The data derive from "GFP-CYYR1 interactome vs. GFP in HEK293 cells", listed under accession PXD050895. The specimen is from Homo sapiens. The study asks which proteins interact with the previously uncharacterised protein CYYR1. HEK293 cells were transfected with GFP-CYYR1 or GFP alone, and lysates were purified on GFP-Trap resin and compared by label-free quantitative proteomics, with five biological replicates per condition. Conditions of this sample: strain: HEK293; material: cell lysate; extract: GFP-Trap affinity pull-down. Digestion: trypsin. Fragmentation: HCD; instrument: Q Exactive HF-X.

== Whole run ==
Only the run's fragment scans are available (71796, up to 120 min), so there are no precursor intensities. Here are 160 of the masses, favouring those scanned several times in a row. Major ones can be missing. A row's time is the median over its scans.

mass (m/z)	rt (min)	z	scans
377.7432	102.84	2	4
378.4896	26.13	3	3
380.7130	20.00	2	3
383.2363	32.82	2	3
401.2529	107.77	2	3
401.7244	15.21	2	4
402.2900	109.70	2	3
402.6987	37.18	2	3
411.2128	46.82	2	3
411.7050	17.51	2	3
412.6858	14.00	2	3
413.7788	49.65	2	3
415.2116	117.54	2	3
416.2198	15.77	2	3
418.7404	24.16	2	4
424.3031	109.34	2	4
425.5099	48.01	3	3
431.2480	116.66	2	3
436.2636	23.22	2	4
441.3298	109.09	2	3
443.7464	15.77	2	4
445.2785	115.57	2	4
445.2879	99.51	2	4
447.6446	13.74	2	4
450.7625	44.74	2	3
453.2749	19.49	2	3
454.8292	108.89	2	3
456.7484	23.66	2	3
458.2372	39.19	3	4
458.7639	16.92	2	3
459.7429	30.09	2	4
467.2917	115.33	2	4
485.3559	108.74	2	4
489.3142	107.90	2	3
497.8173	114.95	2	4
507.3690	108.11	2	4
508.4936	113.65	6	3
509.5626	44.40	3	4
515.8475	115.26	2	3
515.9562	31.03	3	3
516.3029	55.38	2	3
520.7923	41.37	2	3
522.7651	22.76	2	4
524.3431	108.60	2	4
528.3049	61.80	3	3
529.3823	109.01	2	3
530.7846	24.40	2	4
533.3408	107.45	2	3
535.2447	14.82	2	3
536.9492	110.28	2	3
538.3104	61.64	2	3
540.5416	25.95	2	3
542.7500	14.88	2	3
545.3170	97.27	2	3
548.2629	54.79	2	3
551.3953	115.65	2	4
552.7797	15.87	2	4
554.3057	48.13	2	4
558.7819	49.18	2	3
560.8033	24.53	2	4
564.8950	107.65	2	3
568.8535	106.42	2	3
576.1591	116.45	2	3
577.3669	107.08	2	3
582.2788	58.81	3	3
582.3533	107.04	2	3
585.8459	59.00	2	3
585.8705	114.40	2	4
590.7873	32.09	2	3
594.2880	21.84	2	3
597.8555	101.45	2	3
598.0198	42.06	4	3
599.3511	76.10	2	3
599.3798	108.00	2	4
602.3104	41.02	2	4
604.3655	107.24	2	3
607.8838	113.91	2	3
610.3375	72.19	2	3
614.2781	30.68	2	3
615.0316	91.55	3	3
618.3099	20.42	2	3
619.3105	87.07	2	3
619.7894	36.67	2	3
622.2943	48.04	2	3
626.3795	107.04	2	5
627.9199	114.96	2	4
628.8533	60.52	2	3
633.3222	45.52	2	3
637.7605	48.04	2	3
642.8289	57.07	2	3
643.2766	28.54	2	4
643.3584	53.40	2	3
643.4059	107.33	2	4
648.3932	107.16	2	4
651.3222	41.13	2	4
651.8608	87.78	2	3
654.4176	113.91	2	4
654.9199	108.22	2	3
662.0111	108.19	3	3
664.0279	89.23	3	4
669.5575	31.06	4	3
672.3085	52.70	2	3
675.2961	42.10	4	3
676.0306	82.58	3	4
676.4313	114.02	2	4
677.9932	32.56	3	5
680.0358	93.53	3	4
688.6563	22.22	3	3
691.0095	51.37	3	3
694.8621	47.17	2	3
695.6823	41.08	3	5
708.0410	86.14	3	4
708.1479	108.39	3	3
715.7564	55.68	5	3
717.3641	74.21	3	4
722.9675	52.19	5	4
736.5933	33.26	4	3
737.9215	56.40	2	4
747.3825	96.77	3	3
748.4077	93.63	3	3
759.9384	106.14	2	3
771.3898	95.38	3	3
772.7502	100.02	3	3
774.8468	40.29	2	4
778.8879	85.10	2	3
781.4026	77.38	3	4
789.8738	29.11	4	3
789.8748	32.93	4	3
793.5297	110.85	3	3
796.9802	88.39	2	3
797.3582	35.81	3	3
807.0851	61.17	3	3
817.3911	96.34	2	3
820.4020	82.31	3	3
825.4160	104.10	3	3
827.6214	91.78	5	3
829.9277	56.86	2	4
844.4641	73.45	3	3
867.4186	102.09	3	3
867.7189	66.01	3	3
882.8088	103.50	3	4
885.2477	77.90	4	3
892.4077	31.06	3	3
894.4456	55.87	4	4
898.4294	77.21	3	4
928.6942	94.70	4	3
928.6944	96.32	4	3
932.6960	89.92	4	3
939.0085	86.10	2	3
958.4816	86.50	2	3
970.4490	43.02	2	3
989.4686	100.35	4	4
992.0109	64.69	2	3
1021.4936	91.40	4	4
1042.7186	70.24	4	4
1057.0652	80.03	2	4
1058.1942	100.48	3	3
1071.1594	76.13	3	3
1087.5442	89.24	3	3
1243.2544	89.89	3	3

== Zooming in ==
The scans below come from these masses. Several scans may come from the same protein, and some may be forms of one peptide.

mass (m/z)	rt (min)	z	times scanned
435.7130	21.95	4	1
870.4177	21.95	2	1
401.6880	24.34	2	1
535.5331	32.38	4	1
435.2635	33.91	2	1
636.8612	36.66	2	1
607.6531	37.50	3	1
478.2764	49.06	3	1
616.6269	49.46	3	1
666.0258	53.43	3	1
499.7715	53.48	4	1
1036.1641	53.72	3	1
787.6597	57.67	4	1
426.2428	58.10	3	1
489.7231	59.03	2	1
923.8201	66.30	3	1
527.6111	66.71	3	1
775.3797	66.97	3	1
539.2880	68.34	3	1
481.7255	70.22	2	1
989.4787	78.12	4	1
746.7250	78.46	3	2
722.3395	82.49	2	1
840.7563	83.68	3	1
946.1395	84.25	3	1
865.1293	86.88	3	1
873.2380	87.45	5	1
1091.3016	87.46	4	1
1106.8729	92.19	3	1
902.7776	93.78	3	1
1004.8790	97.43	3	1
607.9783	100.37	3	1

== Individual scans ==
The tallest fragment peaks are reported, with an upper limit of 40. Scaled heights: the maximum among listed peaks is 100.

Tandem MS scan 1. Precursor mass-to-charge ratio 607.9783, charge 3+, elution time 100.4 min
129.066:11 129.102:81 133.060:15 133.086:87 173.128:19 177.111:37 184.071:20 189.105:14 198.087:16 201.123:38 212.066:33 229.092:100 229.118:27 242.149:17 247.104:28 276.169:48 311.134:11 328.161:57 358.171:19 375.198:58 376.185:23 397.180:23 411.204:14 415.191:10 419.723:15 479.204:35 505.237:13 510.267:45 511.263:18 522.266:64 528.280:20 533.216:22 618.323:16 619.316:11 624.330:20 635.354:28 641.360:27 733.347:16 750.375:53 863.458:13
Rank 1: NNVSLLQSCIDLFKNN (firm)
Protein: Sorting nexin-5 (SNX5, Q9Y5X3)
Marked peaks:
133.060: y1
173.128: internal SL-CO
201.123: internal SL
212.066: b2-NH3
229.092: b2
229.118: internal ID
242.149: internal LQ
247.104: y2
276.169: internal FK
311.134: b3-NH3
328.161: b3
358.171: y3-NH3
375.198: y3
376.185: internal DLF
397.180: b4-H2O
415.191: b4
505.237: y4-NH3
510.267: b5-H2O
522.266: y4
528.280: b5
618.323: y5-NH3
624.330: b6-NH3
635.354: y5
641.360: b6
733.347: y6-NH3
750.375: y6
863.458: y7

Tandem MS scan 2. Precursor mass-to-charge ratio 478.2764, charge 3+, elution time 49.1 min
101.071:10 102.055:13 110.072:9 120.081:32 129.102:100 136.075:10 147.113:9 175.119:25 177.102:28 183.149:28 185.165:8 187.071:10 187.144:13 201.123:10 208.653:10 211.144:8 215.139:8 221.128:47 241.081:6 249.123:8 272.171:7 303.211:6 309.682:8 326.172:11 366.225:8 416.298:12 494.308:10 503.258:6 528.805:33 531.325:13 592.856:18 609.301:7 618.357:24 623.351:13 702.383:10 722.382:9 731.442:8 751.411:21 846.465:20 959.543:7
Rank 1: TFKPIDLSDLKR (firm)
Protein: Mapk-regulated corepressor-interacting protein 1 (MCRIP1, C9JLW8)
Marked peaks:
120.081: imm F
175.119: y1
183.149: internal PI-CO
201.123: internal LS
208.653: y3++
211.144: internal PI
221.128: a2
249.123: b2
303.211: y2
309.682: y5++
326.172: internal PID
366.225: y6++
416.298: y3
528.805: y9++
531.325: y4
592.856: y10++
618.357: y5
702.383: b6
731.442: y6
846.465: y7
959.543: y8

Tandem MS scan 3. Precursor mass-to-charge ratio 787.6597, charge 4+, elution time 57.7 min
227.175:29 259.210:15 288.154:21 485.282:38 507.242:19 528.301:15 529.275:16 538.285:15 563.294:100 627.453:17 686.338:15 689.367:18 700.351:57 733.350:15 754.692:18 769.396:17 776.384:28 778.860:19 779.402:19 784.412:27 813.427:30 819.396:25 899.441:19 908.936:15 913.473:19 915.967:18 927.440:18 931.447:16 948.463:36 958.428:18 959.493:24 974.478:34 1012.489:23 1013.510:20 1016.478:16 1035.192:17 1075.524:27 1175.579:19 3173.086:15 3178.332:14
Rank 1: ILANLDRETVQEKYQDGVYVLHPQYR (tentative)
Protein: Protein SERAC1 (SERAC1, Q96JX3), if the peptide is right
Marked peaks:
227.175: b2
538.285: y8++
563.294: y4
700.351: y5
813.427: y6
819.396: y13++
974.478: y24+++

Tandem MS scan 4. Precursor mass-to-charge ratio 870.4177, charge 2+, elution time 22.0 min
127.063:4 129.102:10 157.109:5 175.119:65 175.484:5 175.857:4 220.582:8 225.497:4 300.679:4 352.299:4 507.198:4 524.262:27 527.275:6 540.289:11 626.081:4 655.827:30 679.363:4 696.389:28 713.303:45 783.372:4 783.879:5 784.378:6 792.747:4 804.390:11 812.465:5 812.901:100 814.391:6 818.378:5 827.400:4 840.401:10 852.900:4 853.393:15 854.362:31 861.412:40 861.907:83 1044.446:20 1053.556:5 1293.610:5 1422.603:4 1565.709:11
Rank 1: DGKEGAEEIDRHVER (good)
Protein: Pre-mRNA-splicing factor 38B (PRPF38B, Q5VTL8)
Marked peaks:
157.109: y1-H2O
175.119: y1
527.275: y8++
540.289: y4
655.827: y11++
679.363: y5-NH3
696.389: y5
783.372: b14++
783.879: b14++ isotope
784.378: b14++ 2nd isotope
804.390: y14-NH3++
812.901: y14++
861.412: precursor-H2O++
861.907: precursor-NH3++
1044.446: b10
1053.556: y8
1293.610: y11-NH3
1565.709: b14

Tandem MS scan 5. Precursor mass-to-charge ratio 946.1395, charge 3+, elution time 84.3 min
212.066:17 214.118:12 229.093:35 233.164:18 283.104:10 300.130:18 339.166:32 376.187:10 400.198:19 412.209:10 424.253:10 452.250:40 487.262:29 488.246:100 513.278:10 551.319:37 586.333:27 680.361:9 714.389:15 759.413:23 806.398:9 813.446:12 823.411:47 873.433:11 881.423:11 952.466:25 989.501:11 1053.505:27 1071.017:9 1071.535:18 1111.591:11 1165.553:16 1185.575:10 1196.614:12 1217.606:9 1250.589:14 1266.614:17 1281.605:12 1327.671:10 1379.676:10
Rank 1: FIDPLAKEEENVGIDITEPLYM[+15.9949]QR (good)
Protein: DNA replication licensing factor MCM4 (MCM4, P33991)
Marked peaks:
233.164: a2
376.187: b3
412.209: y6++
513.278: b9-H2O++
586.333: b5
759.413: y6-CH4SO
806.398: y6-NH3
823.411: y6
952.466: y7
989.501: y8-CH4SO
1053.505: y8
1185.575: b21-NH3++
1281.605: y10

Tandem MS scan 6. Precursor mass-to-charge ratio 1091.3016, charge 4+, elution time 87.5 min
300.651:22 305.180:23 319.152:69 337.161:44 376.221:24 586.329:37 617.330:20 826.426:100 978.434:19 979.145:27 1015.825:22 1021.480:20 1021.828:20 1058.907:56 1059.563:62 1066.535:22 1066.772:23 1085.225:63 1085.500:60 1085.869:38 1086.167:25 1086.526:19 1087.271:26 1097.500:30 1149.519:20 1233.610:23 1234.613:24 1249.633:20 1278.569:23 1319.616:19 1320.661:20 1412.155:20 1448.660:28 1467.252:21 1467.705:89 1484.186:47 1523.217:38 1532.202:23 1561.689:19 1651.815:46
Rank 1: QHEDFVWLHDTLIETTDYAGLIIPPAPTKPDFDGPREK (tentative)
Protein: Sorting nexin-5 (SNX5, Q9Y5X3), if the peptide is right
Marked peaks:
586.329: y5
826.426: y15++
1149.519: b19-NH3++
1249.633: y23++
1651.815: y15

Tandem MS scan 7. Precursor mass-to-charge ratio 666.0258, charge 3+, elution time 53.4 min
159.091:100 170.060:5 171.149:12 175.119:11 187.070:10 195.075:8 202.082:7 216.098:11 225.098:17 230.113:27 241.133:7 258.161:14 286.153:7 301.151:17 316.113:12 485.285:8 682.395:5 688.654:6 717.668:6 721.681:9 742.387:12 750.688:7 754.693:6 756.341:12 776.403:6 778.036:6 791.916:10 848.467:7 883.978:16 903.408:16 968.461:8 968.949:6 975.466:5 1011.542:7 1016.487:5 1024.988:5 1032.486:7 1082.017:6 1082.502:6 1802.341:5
Rank 1: TQAIVCQQLDLTHLKER (good)
Protein: ATP-binding cassette sub-family E member 1 (ABCE1, P61221)
Marked peaks:
175.119: y1
230.113: b2
286.153: y2-H2O
301.151: b3
682.395: y5
742.387: y12++
791.916: y13++
848.467: y14++
883.978: y15++
1011.542: y8

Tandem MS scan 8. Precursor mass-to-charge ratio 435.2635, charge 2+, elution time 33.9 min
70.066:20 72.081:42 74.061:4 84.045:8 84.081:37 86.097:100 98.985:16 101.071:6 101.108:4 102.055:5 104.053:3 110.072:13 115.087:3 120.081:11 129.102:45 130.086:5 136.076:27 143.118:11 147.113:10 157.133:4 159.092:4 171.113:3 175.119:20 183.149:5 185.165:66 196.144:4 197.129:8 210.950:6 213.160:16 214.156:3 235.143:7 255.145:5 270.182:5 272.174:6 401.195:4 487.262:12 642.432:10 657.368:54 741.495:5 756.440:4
Rank 1: LVGISQPR (firm)
Protein: Tastin (TROAP, Q12815)
Marked peaks:
70.066: imm P
72.081: imm V
84.045: imm Q-NH3
86.097: imm L/I
101.071: imm Q
143.118: internal GI-CO
171.113: internal GI
175.119: y1
185.165: a2
213.160: b2
255.145: y2-NH3
270.182: b3
272.174: y2
487.262: y4
657.368: y6
756.440: y7

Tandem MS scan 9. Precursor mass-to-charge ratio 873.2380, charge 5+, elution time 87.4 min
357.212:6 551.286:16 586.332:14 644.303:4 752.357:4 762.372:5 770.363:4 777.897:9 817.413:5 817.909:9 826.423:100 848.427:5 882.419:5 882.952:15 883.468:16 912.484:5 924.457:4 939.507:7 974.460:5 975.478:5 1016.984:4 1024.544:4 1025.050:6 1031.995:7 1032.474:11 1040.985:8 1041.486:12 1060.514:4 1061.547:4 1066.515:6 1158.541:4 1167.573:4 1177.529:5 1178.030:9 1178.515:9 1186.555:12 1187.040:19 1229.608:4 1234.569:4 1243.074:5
Rank 1: QHEDFVWLHDTLIETTDYAGLIIPPAPTKPDFDGPREK (good)
Protein: Sorting nexin-5 (SNX5, Q9Y5X3)
Marked peaks:
551.286: y15+++
586.332: y5
752.357: b12-H2O++
777.897: y14++
817.413: y15-H2O++
817.909: b13++
826.423: y15++
848.427: y7
882.419: b14++
882.952: y16++
939.507: y17++
974.460: b16-H2O++
1024.544: y19++
1025.050: y19++ isotope
1031.995: b17-H2O++
1032.474: b17-NH3++
1040.985: b17++
1041.486: b17++ isotope
1060.514: y9
1177.529: b20-H2O++
1178.030: b20-NH3++
1186.555: b20++
1234.569: b21-NH3++
1243.074: b21++

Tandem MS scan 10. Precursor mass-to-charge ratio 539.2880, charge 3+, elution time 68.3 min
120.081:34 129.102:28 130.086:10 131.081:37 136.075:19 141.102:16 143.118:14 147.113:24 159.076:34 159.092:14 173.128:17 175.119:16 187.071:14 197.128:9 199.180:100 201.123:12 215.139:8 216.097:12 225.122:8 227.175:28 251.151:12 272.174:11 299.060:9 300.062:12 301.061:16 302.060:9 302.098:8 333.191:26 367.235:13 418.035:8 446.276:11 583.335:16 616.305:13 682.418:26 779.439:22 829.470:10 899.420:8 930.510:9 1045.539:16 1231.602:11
Rank 1: LLSAGEDTFVHIWK (firm)
Protein: WD repeat-containing protein 54 (WDR54, Q9H977)
Marked peaks:
120.081: imm F
129.102: y1-H2O
130.086: y1-NH3
131.081: internal SA-CO
147.113: y1
159.076: internal SA
159.092: imm W
173.128: internal LS-CO
187.071: internal GE
199.180: a2
201.123: internal LS
216.097: internal SAG
227.175: b2
251.151: internal HI
302.098: internal GED
333.191: y2
367.235: b4-H2O
446.276: y3
583.335: y4
616.305: y10++
829.470: y6
930.510: y7
1045.539: y8
1231.602: y10

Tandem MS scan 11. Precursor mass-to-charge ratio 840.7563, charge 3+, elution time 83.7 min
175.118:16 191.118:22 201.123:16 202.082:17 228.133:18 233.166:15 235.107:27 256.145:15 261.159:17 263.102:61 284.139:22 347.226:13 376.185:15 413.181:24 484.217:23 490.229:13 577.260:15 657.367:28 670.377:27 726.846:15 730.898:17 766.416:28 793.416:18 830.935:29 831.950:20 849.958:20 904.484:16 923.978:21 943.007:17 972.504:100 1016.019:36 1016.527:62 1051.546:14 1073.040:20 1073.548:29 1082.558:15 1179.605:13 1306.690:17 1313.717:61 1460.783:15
Rank 1: FDLNSPWEAFPVYRQPPESLK (firm)
Protein: NADH dehydrogenase [ubiquinone] iron-sulfur protein 3, mitochondrial (NDUFS3, O75489)
Marked peaks:
201.123: internal SL
202.082: internal NS
228.133: internal LN
235.107: a2
256.145: internal PW-CO
263.102: b2
284.139: internal PW
347.226: y3
376.185: b3
413.181: internal PWE
484.217: internal PWEA
490.229: b4
577.260: b5
657.367: y11++
670.377: y6
730.898: y12++
766.416: y13++
830.935: y14++
923.978: y15++
972.504: y16++
1016.019: y17++
1016.527: y17++ isotope
1073.040: y18++
1073.548: y18++ isotope
1313.717: y11
1460.783: y12

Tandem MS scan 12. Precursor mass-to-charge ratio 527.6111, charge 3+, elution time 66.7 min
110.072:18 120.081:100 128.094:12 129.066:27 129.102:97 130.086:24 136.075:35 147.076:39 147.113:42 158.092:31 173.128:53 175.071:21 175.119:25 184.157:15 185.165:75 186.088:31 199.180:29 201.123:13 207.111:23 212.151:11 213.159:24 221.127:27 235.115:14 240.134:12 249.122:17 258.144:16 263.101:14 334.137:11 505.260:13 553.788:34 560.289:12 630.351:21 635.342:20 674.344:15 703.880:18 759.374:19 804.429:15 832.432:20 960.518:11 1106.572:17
Rank 1: SSFDALKELNDTLK (good)
Protein: Coiled-coil domain-containing protein 138 (CCDC138, Q96M89)
Marked peaks:
120.081: imm F
129.102: y1-H2O
130.086: y1-NH3
147.076: a2
147.113: y1
175.071: b2
334.137: internal FDA
630.351: y11++
703.880: y12++
832.432: y7
960.518: y8

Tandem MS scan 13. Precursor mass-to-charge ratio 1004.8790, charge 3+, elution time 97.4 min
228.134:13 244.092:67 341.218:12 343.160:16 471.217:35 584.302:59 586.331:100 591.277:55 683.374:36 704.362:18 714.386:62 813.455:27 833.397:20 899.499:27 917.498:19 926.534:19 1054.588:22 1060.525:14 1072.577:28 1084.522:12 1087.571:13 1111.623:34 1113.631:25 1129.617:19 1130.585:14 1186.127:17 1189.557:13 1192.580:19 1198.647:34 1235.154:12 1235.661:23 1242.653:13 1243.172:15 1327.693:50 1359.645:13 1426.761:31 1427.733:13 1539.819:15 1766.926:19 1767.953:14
Rank 1: FPGNLLLNPFGISITSQSLNPGPFRTPK (tentative)
Protein: TRPM8 channel-associated factor 1 (TCAF1, Q9Y4C2), if the peptide is right
Marked peaks:
899.499: y8
1072.577: y20++
1129.617: y21++
1186.127: y22++

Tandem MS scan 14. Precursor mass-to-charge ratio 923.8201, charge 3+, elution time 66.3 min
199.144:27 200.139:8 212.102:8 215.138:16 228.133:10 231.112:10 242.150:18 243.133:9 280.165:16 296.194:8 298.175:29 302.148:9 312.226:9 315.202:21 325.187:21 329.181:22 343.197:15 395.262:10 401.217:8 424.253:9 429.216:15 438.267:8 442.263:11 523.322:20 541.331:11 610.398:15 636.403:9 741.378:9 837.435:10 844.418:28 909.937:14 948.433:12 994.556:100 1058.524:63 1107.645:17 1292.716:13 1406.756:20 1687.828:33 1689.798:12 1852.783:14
Rank 1: VVIQTIPTVMPASTENGDKITMQPAK (good)
Protein: ETS-related transcription factor Elf-2 (ELF2, Q15723)
Marked peaks:
199.144: b2
200.139: y2-H2O
298.175: y3-NH3
312.226: b3
315.202: y3
325.187: internal IQT-H2O
343.197: internal IQT
429.216: internal PTVM
523.322: b5-H2O
541.331: b5
636.403: b6-H2O
844.418: y16++
909.937: y17++
1058.524: y20++
1687.828: y16
Apparently also in the isolation window: TLNINGQIPTGEGPPLVK, charge 2, m/z 924.51; its peaks: b2 215.138, b3 329.181, b4 442.263, y10 994.556, y11 1107.645, y13 1292.716, y14 1406.756

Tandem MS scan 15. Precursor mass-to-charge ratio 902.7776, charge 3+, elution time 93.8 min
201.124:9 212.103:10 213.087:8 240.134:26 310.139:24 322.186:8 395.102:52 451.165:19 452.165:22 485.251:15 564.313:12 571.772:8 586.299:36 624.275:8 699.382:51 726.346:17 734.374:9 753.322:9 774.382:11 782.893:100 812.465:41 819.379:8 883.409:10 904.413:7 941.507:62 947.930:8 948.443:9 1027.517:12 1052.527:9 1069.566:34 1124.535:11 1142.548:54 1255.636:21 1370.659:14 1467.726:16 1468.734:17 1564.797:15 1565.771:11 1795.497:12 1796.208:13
Rank 1: [-17.0265]-QKPNLGKYDDPPDWQEILTYFR (firm)
Protein: ATP-binding cassette sub-family E member 1 (ABCE1, P61221)
Marked peaks:
212.103: internal PN
213.087: internal DP
240.134: b2
310.139: internal DPP
322.186: y2
485.251: y3
564.313: b5
571.772: b10++
586.299: y4
624.275: internal PPDWQ
699.382: y5
726.346: b13++
734.374: y11++
753.322: internal PPDWQE
774.382: y12-NH3++
782.893: y12++
812.465: y6
819.379: b14++
883.409: b15++
941.507: y7
947.930: b16++
1027.517: b9
1052.527: y8-NH3
1069.566: y8
1124.535: b10-H2O
1142.548: b10
1255.636: y9
1370.659: y10
1467.726: y11
1468.734: y11 isotope
1564.797: y12

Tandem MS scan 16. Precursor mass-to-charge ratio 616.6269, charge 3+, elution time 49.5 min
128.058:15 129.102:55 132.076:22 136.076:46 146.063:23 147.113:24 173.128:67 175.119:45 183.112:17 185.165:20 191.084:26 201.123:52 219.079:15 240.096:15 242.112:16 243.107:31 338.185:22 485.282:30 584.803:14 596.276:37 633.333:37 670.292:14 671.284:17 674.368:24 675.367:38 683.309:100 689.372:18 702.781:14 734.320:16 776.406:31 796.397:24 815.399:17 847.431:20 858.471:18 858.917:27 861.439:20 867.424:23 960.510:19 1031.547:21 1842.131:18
Rank 1: MSADFQHAVEVGSTNVR (firm)
Protein: Pyridoxal phosphate homeostasis protein (PLPBP, O94903)
Marked peaks:
175.119: y1
191.084: a2
219.079: b2
584.803: y11++
633.333: y6
815.399: y15++
858.917: y16++
861.439: y8
960.510: y9
1031.547: y10

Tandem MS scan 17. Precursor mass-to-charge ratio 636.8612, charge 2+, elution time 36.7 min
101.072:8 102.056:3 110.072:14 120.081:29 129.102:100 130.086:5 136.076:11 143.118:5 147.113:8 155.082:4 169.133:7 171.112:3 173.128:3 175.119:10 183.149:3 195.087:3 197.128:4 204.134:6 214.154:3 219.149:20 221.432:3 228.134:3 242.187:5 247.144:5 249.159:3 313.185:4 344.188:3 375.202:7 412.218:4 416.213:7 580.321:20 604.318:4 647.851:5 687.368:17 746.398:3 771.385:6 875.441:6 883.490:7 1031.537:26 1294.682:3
Rank 1: IKGVEEEVLTR (firm)
Protein: Coiled-coil domain-containing protein 138 (CCDC138, Q96M89)
Marked peaks:
102.056: imm E
175.119: y1
242.187: b2
580.321: y10++
746.398: y6
875.441: y7
1031.537: y9

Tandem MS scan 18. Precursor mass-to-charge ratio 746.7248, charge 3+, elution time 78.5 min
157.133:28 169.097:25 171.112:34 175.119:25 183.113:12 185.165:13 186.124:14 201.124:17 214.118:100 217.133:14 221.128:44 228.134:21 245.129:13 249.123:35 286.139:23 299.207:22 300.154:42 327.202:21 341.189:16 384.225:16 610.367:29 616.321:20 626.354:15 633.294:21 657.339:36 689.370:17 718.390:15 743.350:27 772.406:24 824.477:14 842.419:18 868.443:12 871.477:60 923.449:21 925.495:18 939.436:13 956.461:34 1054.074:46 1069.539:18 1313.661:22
Rank 1: LGEINVIGEPFLNVNCEHIK (good)
Protein: DNA replication licensing factor MCM4 (MCM4, P33991)
Marked peaks:
171.112: b2
300.154: b3
327.202: internal INV
384.225: internal NVIG
626.354: b6
657.339: y11++
743.350: y6
842.419: y7
925.495: b9
939.436: y8-NH3
956.461: y8
1069.539: y9
1313.661: y11

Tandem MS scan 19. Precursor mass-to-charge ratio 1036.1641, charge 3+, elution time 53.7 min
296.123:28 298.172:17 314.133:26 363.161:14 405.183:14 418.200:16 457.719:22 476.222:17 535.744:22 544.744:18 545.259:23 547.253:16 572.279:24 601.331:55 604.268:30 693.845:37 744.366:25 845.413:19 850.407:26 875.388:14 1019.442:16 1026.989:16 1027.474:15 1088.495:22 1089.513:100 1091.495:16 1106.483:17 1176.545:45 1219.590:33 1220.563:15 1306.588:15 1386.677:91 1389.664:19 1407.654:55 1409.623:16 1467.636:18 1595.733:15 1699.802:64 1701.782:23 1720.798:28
Rank 1: RNSVDTATSSSLSTPSEPLSPTSSLGEERN (good)
Protein: Glycogen [starch] synthase, muscle (GYS1, P13807)
Marked peaks:
296.123: internal PSE-H2O
314.133: internal PSE
418.200: y3
457.719: b9-H2O++
544.744: b11-H2O++
545.259: y10++
547.253: y4
572.279: b5
604.268: y5
693.845: y13++
744.366: b7
845.413: b8
850.407: y16++
1088.495: b11-H2O
1089.513: y10
1176.545: y11
1219.590: b12
1386.677: y13
1389.664: b14-H2O
1407.654: b14
1699.802: y16
1720.798: b17

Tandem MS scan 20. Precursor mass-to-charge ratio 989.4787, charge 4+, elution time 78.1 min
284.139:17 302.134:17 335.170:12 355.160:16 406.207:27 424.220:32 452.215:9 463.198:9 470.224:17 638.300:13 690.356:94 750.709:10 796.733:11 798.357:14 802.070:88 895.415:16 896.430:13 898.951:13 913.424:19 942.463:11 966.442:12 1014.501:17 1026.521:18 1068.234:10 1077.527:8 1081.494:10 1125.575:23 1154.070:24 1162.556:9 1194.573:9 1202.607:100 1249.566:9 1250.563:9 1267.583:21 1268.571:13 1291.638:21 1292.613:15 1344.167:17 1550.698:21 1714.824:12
Rank 1: TEAPAPASSTPQEPWPGPTAPSPTSRPPWAVDPAFAER isolated at M+1 (fair); TEAPAPASSTPQ[+0.9840]EPWPGPTAPSPTSRPPWAVDPAFAER (speculative)
Either deamidation, or the instrument picked a heavier isotope.
Protein: PDZ and LIM domain protein 7 (PDLIM7, Q9NR12)
Marked peaks for the leading candidate:
284.139: internal PW
302.134: b3
355.160: internal PQE
424.220: internal PAPAS
452.215: b5-H2O
470.224: b5
690.356: y6
750.709: y21+++
802.070: y23+++
895.415: b10-H2O
898.951: y16++
913.424: b10
942.463: y17++
1014.501: y28+++
1026.521: y19++
1125.575: y21++
1154.070: y22++
1202.607: y23++
1249.566: b13-H2O
1250.563: b13-NH3
1267.583: b13
1344.167: y25++
1550.698: b15

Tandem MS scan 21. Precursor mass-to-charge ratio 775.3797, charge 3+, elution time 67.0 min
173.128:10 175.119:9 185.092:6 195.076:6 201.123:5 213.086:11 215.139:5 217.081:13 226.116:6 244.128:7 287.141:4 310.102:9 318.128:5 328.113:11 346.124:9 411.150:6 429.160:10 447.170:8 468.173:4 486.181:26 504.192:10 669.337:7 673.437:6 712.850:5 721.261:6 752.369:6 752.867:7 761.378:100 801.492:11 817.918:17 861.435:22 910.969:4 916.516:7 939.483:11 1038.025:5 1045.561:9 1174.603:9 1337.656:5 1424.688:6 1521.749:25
Rank 1: [+42.0106]-STDTGVSLPSYEEDQGSKLIR (firm)
Protein: HIG1 domain family member 1A, mitochondrial (HIGD1A, Q9Y241)
Marked peaks:
173.128: internal SL-CO
175.119: y1
185.092: internal PS
201.123: internal SL
213.086: b2-H2O
217.081: internal TD
226.116: internal GVS-H2O
244.128: internal GVS
318.128: a3
328.113: b3-H2O
346.124: b3
429.160: b4-H2O
447.170: b4
486.181: b5-H2O
504.192: b5
669.337: y11++
673.437: y6
712.850: y12++
721.261: internal PSYEED
752.369: y13-H2O++
752.867: y13-NH3++
761.378: y13++
801.492: y7
817.918: y14++
861.435: y15++
910.969: y16++
916.516: y8
939.483: y17++
1045.561: y9
1174.603: y10
1337.656: y11
1424.688: y12
1521.749: y13

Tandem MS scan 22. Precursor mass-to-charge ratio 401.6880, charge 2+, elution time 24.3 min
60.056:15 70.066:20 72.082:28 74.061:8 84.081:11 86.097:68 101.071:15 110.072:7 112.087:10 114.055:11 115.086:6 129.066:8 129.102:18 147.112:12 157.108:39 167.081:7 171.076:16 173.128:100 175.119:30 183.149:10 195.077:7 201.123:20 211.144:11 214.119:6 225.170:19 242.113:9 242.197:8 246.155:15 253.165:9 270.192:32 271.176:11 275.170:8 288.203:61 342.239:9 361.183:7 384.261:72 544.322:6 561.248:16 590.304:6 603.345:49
Rank 1: [+42.0106]-AGAAEDAR (good)
Protein: Pre-rRNA-processing protein TSR2 homolog (TSR2, Q969E8)
Marked peaks:
112.087: imm R-NH3
114.055: b1
157.108: y1-H2O
171.076: b2
175.119: y1
214.119: a3
242.113: b3
246.155: y2
361.183: y3

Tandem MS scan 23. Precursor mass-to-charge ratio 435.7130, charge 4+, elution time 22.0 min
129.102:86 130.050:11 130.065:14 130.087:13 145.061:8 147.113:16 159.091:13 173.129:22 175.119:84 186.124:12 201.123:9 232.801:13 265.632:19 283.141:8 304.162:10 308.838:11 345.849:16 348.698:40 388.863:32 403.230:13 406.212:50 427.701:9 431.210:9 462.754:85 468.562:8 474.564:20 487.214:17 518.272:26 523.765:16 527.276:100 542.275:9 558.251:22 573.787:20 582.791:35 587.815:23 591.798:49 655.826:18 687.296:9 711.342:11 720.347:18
The same neutral mass as scan 4, at another charge and at about the same time. Shared peaks include that scan's y1, y8++ and y11++.
Rank 1: DGKEGAEEIDRHVER (firm)
Protein: Pre-mRNA-splicing factor 38B (PRPF38B, Q5VTL8)
Marked peaks:
145.061: a2
175.119: y1
186.124: internal GK
232.801: y5+++
283.141: b3-H2O
304.162: y2
308.838: y7+++
348.698: y5++
403.230: y3
406.212: y6++
431.210: precursor-H2O++++
462.754: y7++
487.214: b5
518.272: y8-H2O++
527.276: y8++
542.275: y14+++
558.251: b6
582.791: y9-H2O++
591.798: y9++
655.826: y11++
687.296: b7
711.342: y12-H2O++
720.347: y12++

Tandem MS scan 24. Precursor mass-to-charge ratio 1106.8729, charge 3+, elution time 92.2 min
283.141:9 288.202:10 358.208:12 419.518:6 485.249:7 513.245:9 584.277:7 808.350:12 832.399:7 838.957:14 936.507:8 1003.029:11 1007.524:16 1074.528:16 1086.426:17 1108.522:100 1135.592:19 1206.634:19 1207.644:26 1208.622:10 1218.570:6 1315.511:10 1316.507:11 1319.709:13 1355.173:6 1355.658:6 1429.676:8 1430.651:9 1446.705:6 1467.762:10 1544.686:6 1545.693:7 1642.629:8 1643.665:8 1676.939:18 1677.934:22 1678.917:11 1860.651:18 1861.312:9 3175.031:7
Rank 1: no peptide assigned

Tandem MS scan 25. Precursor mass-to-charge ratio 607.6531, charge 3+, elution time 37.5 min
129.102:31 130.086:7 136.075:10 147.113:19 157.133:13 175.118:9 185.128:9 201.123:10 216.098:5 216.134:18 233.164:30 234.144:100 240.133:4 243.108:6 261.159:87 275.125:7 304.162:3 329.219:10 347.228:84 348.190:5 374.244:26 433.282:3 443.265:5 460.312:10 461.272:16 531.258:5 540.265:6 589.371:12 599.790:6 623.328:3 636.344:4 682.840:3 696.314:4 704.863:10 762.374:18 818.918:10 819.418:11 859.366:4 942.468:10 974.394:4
Rank 1: ALIDYENSNKALDKAR (good)
Protein: Sorting nexin-5 (SNX5, Q9Y5X3)
Marked peaks:
136.075: imm Y
157.133: a2
175.118: y1
185.128: b2
623.328: y11++
704.863: y12++
762.374: y13++
818.918: y14++
819.418: y14++ isotope

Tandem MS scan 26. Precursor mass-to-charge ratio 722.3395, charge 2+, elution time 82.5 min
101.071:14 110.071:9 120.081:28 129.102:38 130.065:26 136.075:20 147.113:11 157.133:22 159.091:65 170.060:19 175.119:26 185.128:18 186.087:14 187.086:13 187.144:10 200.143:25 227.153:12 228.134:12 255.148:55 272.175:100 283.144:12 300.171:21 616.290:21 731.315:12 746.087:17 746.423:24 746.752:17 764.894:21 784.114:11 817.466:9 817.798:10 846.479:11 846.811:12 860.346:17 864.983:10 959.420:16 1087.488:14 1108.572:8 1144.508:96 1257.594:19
Rank 1: WLGGAVEDYFMR (firm)
Protein: Pre-rRNA-processing protein TSR2 homolog (TSR2, Q969E8)
Marked peaks:
120.081: imm F
136.075: imm Y
159.091: imm W
175.119: y1
186.087: internal GGA
228.134: internal LGG
272.175: a2
300.171: b2
616.290: y4
731.315: y5
959.420: y7
1087.488: y9
1144.508: y10
1257.594: y11

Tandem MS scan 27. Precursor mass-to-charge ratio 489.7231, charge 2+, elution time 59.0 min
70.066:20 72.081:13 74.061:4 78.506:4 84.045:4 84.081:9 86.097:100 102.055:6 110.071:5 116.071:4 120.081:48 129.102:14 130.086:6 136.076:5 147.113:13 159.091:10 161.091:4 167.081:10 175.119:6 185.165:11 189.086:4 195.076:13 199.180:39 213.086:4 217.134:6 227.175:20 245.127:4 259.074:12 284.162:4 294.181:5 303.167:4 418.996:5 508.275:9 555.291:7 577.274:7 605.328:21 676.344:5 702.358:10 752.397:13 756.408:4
Rank 1: EM[+15.9949]FGGFFK (firm)
Protein: Sorting nexin-5 (SNX5, Q9Y5X3)
Marked peaks:
84.045: imm E-H2O
84.081: imm K-NH3
102.055: a1
120.081: imm F
129.102: y1-H2O
130.086: y1-NH3
147.113: y1
213.086: b2-CH4SO
259.074: b2-H2O
294.181: y2
555.291: y5
702.358: y6

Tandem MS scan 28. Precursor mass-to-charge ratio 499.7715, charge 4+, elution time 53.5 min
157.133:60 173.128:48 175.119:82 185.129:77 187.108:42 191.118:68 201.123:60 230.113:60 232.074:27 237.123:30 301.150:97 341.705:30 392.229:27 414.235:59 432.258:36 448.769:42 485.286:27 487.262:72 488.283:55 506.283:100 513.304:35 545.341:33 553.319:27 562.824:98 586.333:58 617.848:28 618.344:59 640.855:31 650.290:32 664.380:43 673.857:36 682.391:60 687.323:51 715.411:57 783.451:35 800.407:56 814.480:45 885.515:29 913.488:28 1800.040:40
The same neutral mass as scan 7, in a different charge state and at about the same time. Shared peaks include that scan's b2, b3 and y1.
Rank 1: TQAIVCQQLDLTHLKER (firm)
Protein: ATP-binding cassette sub-family E member 1 (ABCE1, P61221)
Marked peaks:
157.133: internal AI-CO
175.119: y1
185.129: internal AI
230.113: b2
232.074: internal CQ
301.150: b3
341.705: y5++
392.229: y6++
414.235: b4
432.258: y3
448.769: y7++
506.283: y8++
513.304: b5
545.341: y4
562.824: y9++
617.848: y10-H2O++
618.344: y10-NH3++
783.451: y6

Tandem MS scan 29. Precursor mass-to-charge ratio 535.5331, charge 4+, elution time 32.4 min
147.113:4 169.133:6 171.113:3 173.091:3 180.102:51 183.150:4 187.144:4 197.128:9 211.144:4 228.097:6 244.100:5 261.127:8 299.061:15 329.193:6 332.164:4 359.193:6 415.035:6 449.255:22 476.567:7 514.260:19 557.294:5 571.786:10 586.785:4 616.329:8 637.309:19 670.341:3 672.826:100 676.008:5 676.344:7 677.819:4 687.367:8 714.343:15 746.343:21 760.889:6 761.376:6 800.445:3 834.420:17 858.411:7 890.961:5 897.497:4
Rank 1: IGSTIFGERDYSKKPTPDK (good)
Protein: Pyridoxal phosphate homeostasis protein (PLPBP, O94903)
Marked peaks:
147.113: y1
171.113: b2
180.102: y3++
359.193: b4
557.294: y5
676.008: y18+++
676.344: y18+++ isotope
760.889: y13++
834.420: y14++
890.961: b16++

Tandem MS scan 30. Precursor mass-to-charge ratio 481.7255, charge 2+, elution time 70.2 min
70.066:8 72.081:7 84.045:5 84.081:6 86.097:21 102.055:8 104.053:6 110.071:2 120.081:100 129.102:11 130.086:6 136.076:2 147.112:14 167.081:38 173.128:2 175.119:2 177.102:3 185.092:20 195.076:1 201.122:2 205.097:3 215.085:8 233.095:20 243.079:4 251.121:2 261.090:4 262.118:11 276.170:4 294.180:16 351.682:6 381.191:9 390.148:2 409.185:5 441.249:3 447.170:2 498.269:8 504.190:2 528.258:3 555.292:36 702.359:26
Compared with scan 27, this peptide measures about 16.00 Da lighter. Recurring here: scan 27's y1, y2, y5 and y6.
Rank 1: EMFGGFFK (firm)
Protein: Sorting nexin-5 (SNX5, Q9Y5X3)
Marked peaks:
84.045: imm E-H2O
84.081: imm K-NH3
102.055: a1
104.053: imm M
120.081: imm F
129.102: y1-H2O
130.086: y1-NH3
147.112: y1
177.102: internal FG-CO
205.097: internal FG
233.095: a2
243.079: b2-H2O
261.090: b2
262.118: internal FGG
276.170: y2-H2O
294.180: y2
351.682: y6++
390.148: b3-H2O
409.185: internal FGGF
441.249: y3
447.170: b4-H2O
498.269: y4
504.190: b5-H2O
555.292: y5
702.359: y6

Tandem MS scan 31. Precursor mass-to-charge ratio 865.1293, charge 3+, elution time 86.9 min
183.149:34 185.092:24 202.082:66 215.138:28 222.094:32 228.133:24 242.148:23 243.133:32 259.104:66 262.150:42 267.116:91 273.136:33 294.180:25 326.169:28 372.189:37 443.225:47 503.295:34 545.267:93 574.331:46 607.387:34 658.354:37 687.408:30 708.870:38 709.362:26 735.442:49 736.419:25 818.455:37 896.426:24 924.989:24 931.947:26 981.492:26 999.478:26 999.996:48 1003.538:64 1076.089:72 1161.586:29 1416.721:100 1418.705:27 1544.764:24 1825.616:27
Rank 1: NSGLAPPVTIVQPSASAGQMLAQISR (firm)
Protein: Aryl hydrocarbon receptor nuclear translocator (ARNT, P27540)
Marked peaks:
185.092: internal PS
202.082: b2
215.138: internal TI
228.133: internal VQ
242.148: internal QI
259.104: b3
262.150: y2
294.180: internal PPV
372.189: b4
443.225: b5
503.295: y4
574.331: y5
687.408: y6
708.870: y14++
818.455: y7
1003.538: y9
1076.089: y21++
1161.586: y11
1416.721: y14
1544.764: y15

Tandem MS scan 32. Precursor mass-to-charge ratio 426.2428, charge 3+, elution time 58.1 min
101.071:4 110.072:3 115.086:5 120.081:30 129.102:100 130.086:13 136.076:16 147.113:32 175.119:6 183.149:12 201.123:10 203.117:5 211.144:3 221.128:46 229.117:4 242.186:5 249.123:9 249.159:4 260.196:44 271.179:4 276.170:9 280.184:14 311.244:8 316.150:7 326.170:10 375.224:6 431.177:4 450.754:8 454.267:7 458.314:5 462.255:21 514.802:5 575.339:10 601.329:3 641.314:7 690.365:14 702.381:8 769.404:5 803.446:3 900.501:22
Compared with scan 2, this peptide measures about 156.10 Da lighter. Shared peaks include scan 2's b2 and b6. Shifted by that mass: that scan's y2 to 147.113 (y1 here), y3 to 260.196 (y2 here), y4 to 375.224 (y3 here), y5 to 462.255 (y4 here), y6 to 575.339 (y5 here).
Rank 1: TFKPIDLSDLK (firm)
Protein: Mapk-regulated corepressor-interacting protein 1 (MCRIP1, C9JLW8)
Marked peaks:
120.081: imm F
129.102: y1-H2O
130.086: y1-NH3
147.113: y1
183.149: internal PI-CO
201.123: internal LS
211.144: internal PI
221.128: a2
229.117: internal ID
242.186: y2-H2O
249.123: b2
260.196: y2
276.170: internal FK
316.150: internal DLS
326.170: internal PID
375.224: y3
431.177: internal DLSD
450.754: y8++
454.267: internal KPID
462.255: y4
514.802: y9++
575.339: y5
641.314: internal PIDLSD
690.365: y6
702.381: b6
803.446: y7
900.501: y8

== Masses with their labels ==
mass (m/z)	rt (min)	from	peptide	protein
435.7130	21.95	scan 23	DGKEGAEEIDRHVER	PRPF38B
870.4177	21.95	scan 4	DGKEGAEEIDRHVER	PRPF38B
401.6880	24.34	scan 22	[+42.0106]-AGAAEDAR	TSR2
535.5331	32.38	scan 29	IGSTIFGERDYSKKPTPDK	PLPBP
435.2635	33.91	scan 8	LVGISQPR	TROAP
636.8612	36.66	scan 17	IKGVEEEVLTR	CCDC138
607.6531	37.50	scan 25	ALIDYENSNKALDKAR	SNX5
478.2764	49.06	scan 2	TFKPIDLSDLKR	MCRIP1
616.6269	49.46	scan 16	MSADFQHAVEVGSTNVR	PLPBP
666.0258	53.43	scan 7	TQAIVCQQLDLTHLKER	ABCE1
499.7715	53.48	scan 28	TQAIVCQQLDLTHLKER	ABCE1
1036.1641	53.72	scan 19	RNSVDTATSSSLSTPSEPLSPTSSLGEERN	GYS1
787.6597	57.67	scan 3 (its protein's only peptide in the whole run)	ILANLDRETVQEKYQDGVYVLHPQYR (uncertain)	SERAC1, if the peptide is right (rests on one peptide)
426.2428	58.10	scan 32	TFKPIDLSDLK	MCRIP1
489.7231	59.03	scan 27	EM[+15.9949]FGGFFK	SNX5
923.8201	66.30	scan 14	VVIQTIPTVMPASTENGDKITMQPAK	ELF2
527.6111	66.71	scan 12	SSFDALKELNDTLK	CCDC138
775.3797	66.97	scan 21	[+42.0106]-STDTGVSLPSYEEDQGSKLIR	HIGD1A
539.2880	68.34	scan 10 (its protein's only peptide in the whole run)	LLSAGEDTFVHIWK	WDR54 (rests on one peptide)
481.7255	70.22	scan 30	EMFGGFFK	SNX5
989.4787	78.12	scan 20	TEAPAPASSTPQEPWPGPTAPSPTSRPPWAVDPAFAER isolated at M+1 (uncertain)	PDLIM7
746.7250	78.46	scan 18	LGEINVIGEPFLNVNCEHIK	MCM4
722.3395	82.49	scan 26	WLGGAVEDYFMR	TSR2
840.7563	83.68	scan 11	FDLNSPWEAFPVYRQPPESLK	NDUFS3
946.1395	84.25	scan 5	FIDPLAKEEENVGIDITEPLYM[+15.9949]QR	MCM4
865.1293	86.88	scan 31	NSGLAPPVTIVQPSASAGQMLAQISR	ARNT
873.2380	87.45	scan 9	QHEDFVWLHDTLIETTDYAGLIIPPAPTKPDFDGPREK	SNX5
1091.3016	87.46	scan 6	QHEDFVWLHDTLIETTDYAGLIIPPAPTKPDFDGPREK (uncertain)	SNX5, if the peptide is right
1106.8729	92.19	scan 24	no label	-
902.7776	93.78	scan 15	[-17.0265]-QKPNLGKYDDPPDWQEILTYFR	ABCE1
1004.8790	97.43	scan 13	FPGNLLLNPFGISITSQSLNPGPFRTPK (uncertain)	TCAF1, if the peptide is right
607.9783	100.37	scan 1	NNVSLLQSCIDLFKNN	SNX5

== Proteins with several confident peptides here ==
- Scans 1, 9, 25, 27 and 30: 4 peptides of Sorting nexin-5 (SNX5, Q9Y5X3). These scans cover residues 68-105, 181-188, 315-330 and 389-404 of its 404 residues. Scan 6 may belong here too.
- Scans 2 and 32: 2 peptides of Mapk-regulated corepressor-interacting protein 1 (MCRIP1, C9JLW8). These scans cover residues 77-88 of its 97 residues.
- Scans 5 and 18: 2 peptides of DNA replication licensing factor MCM4 (MCM4, P33991). These scans cover residues 173-216 of its 863 residues.
- Scans 7, 15 and 28: 2 peptides of ATP-binding cassette sub-family E member 1 (ABCE1, P61221). These scans cover residues 127-148 and 196-212 of its 599 residues.
- Scans 12 and 17: 2 peptides of Coiled-coil domain-containing protein 138 (CCDC138, Q96M89). These scans cover residues 229-239 and 270-283 of its 665 residues.
- Scans 16 and 29: 2 peptides of Pyridoxal phosphate homeostasis protein (PLPBP, O94903). These scans cover residues 225-260 of its 275 residues.
- Scans 22 and 26: 2 peptides of Pre-rRNA-processing protein TSR2 homolog (TSR2, Q969E8). These scans cover residues 2-9 and 45-56 of its 191 residues.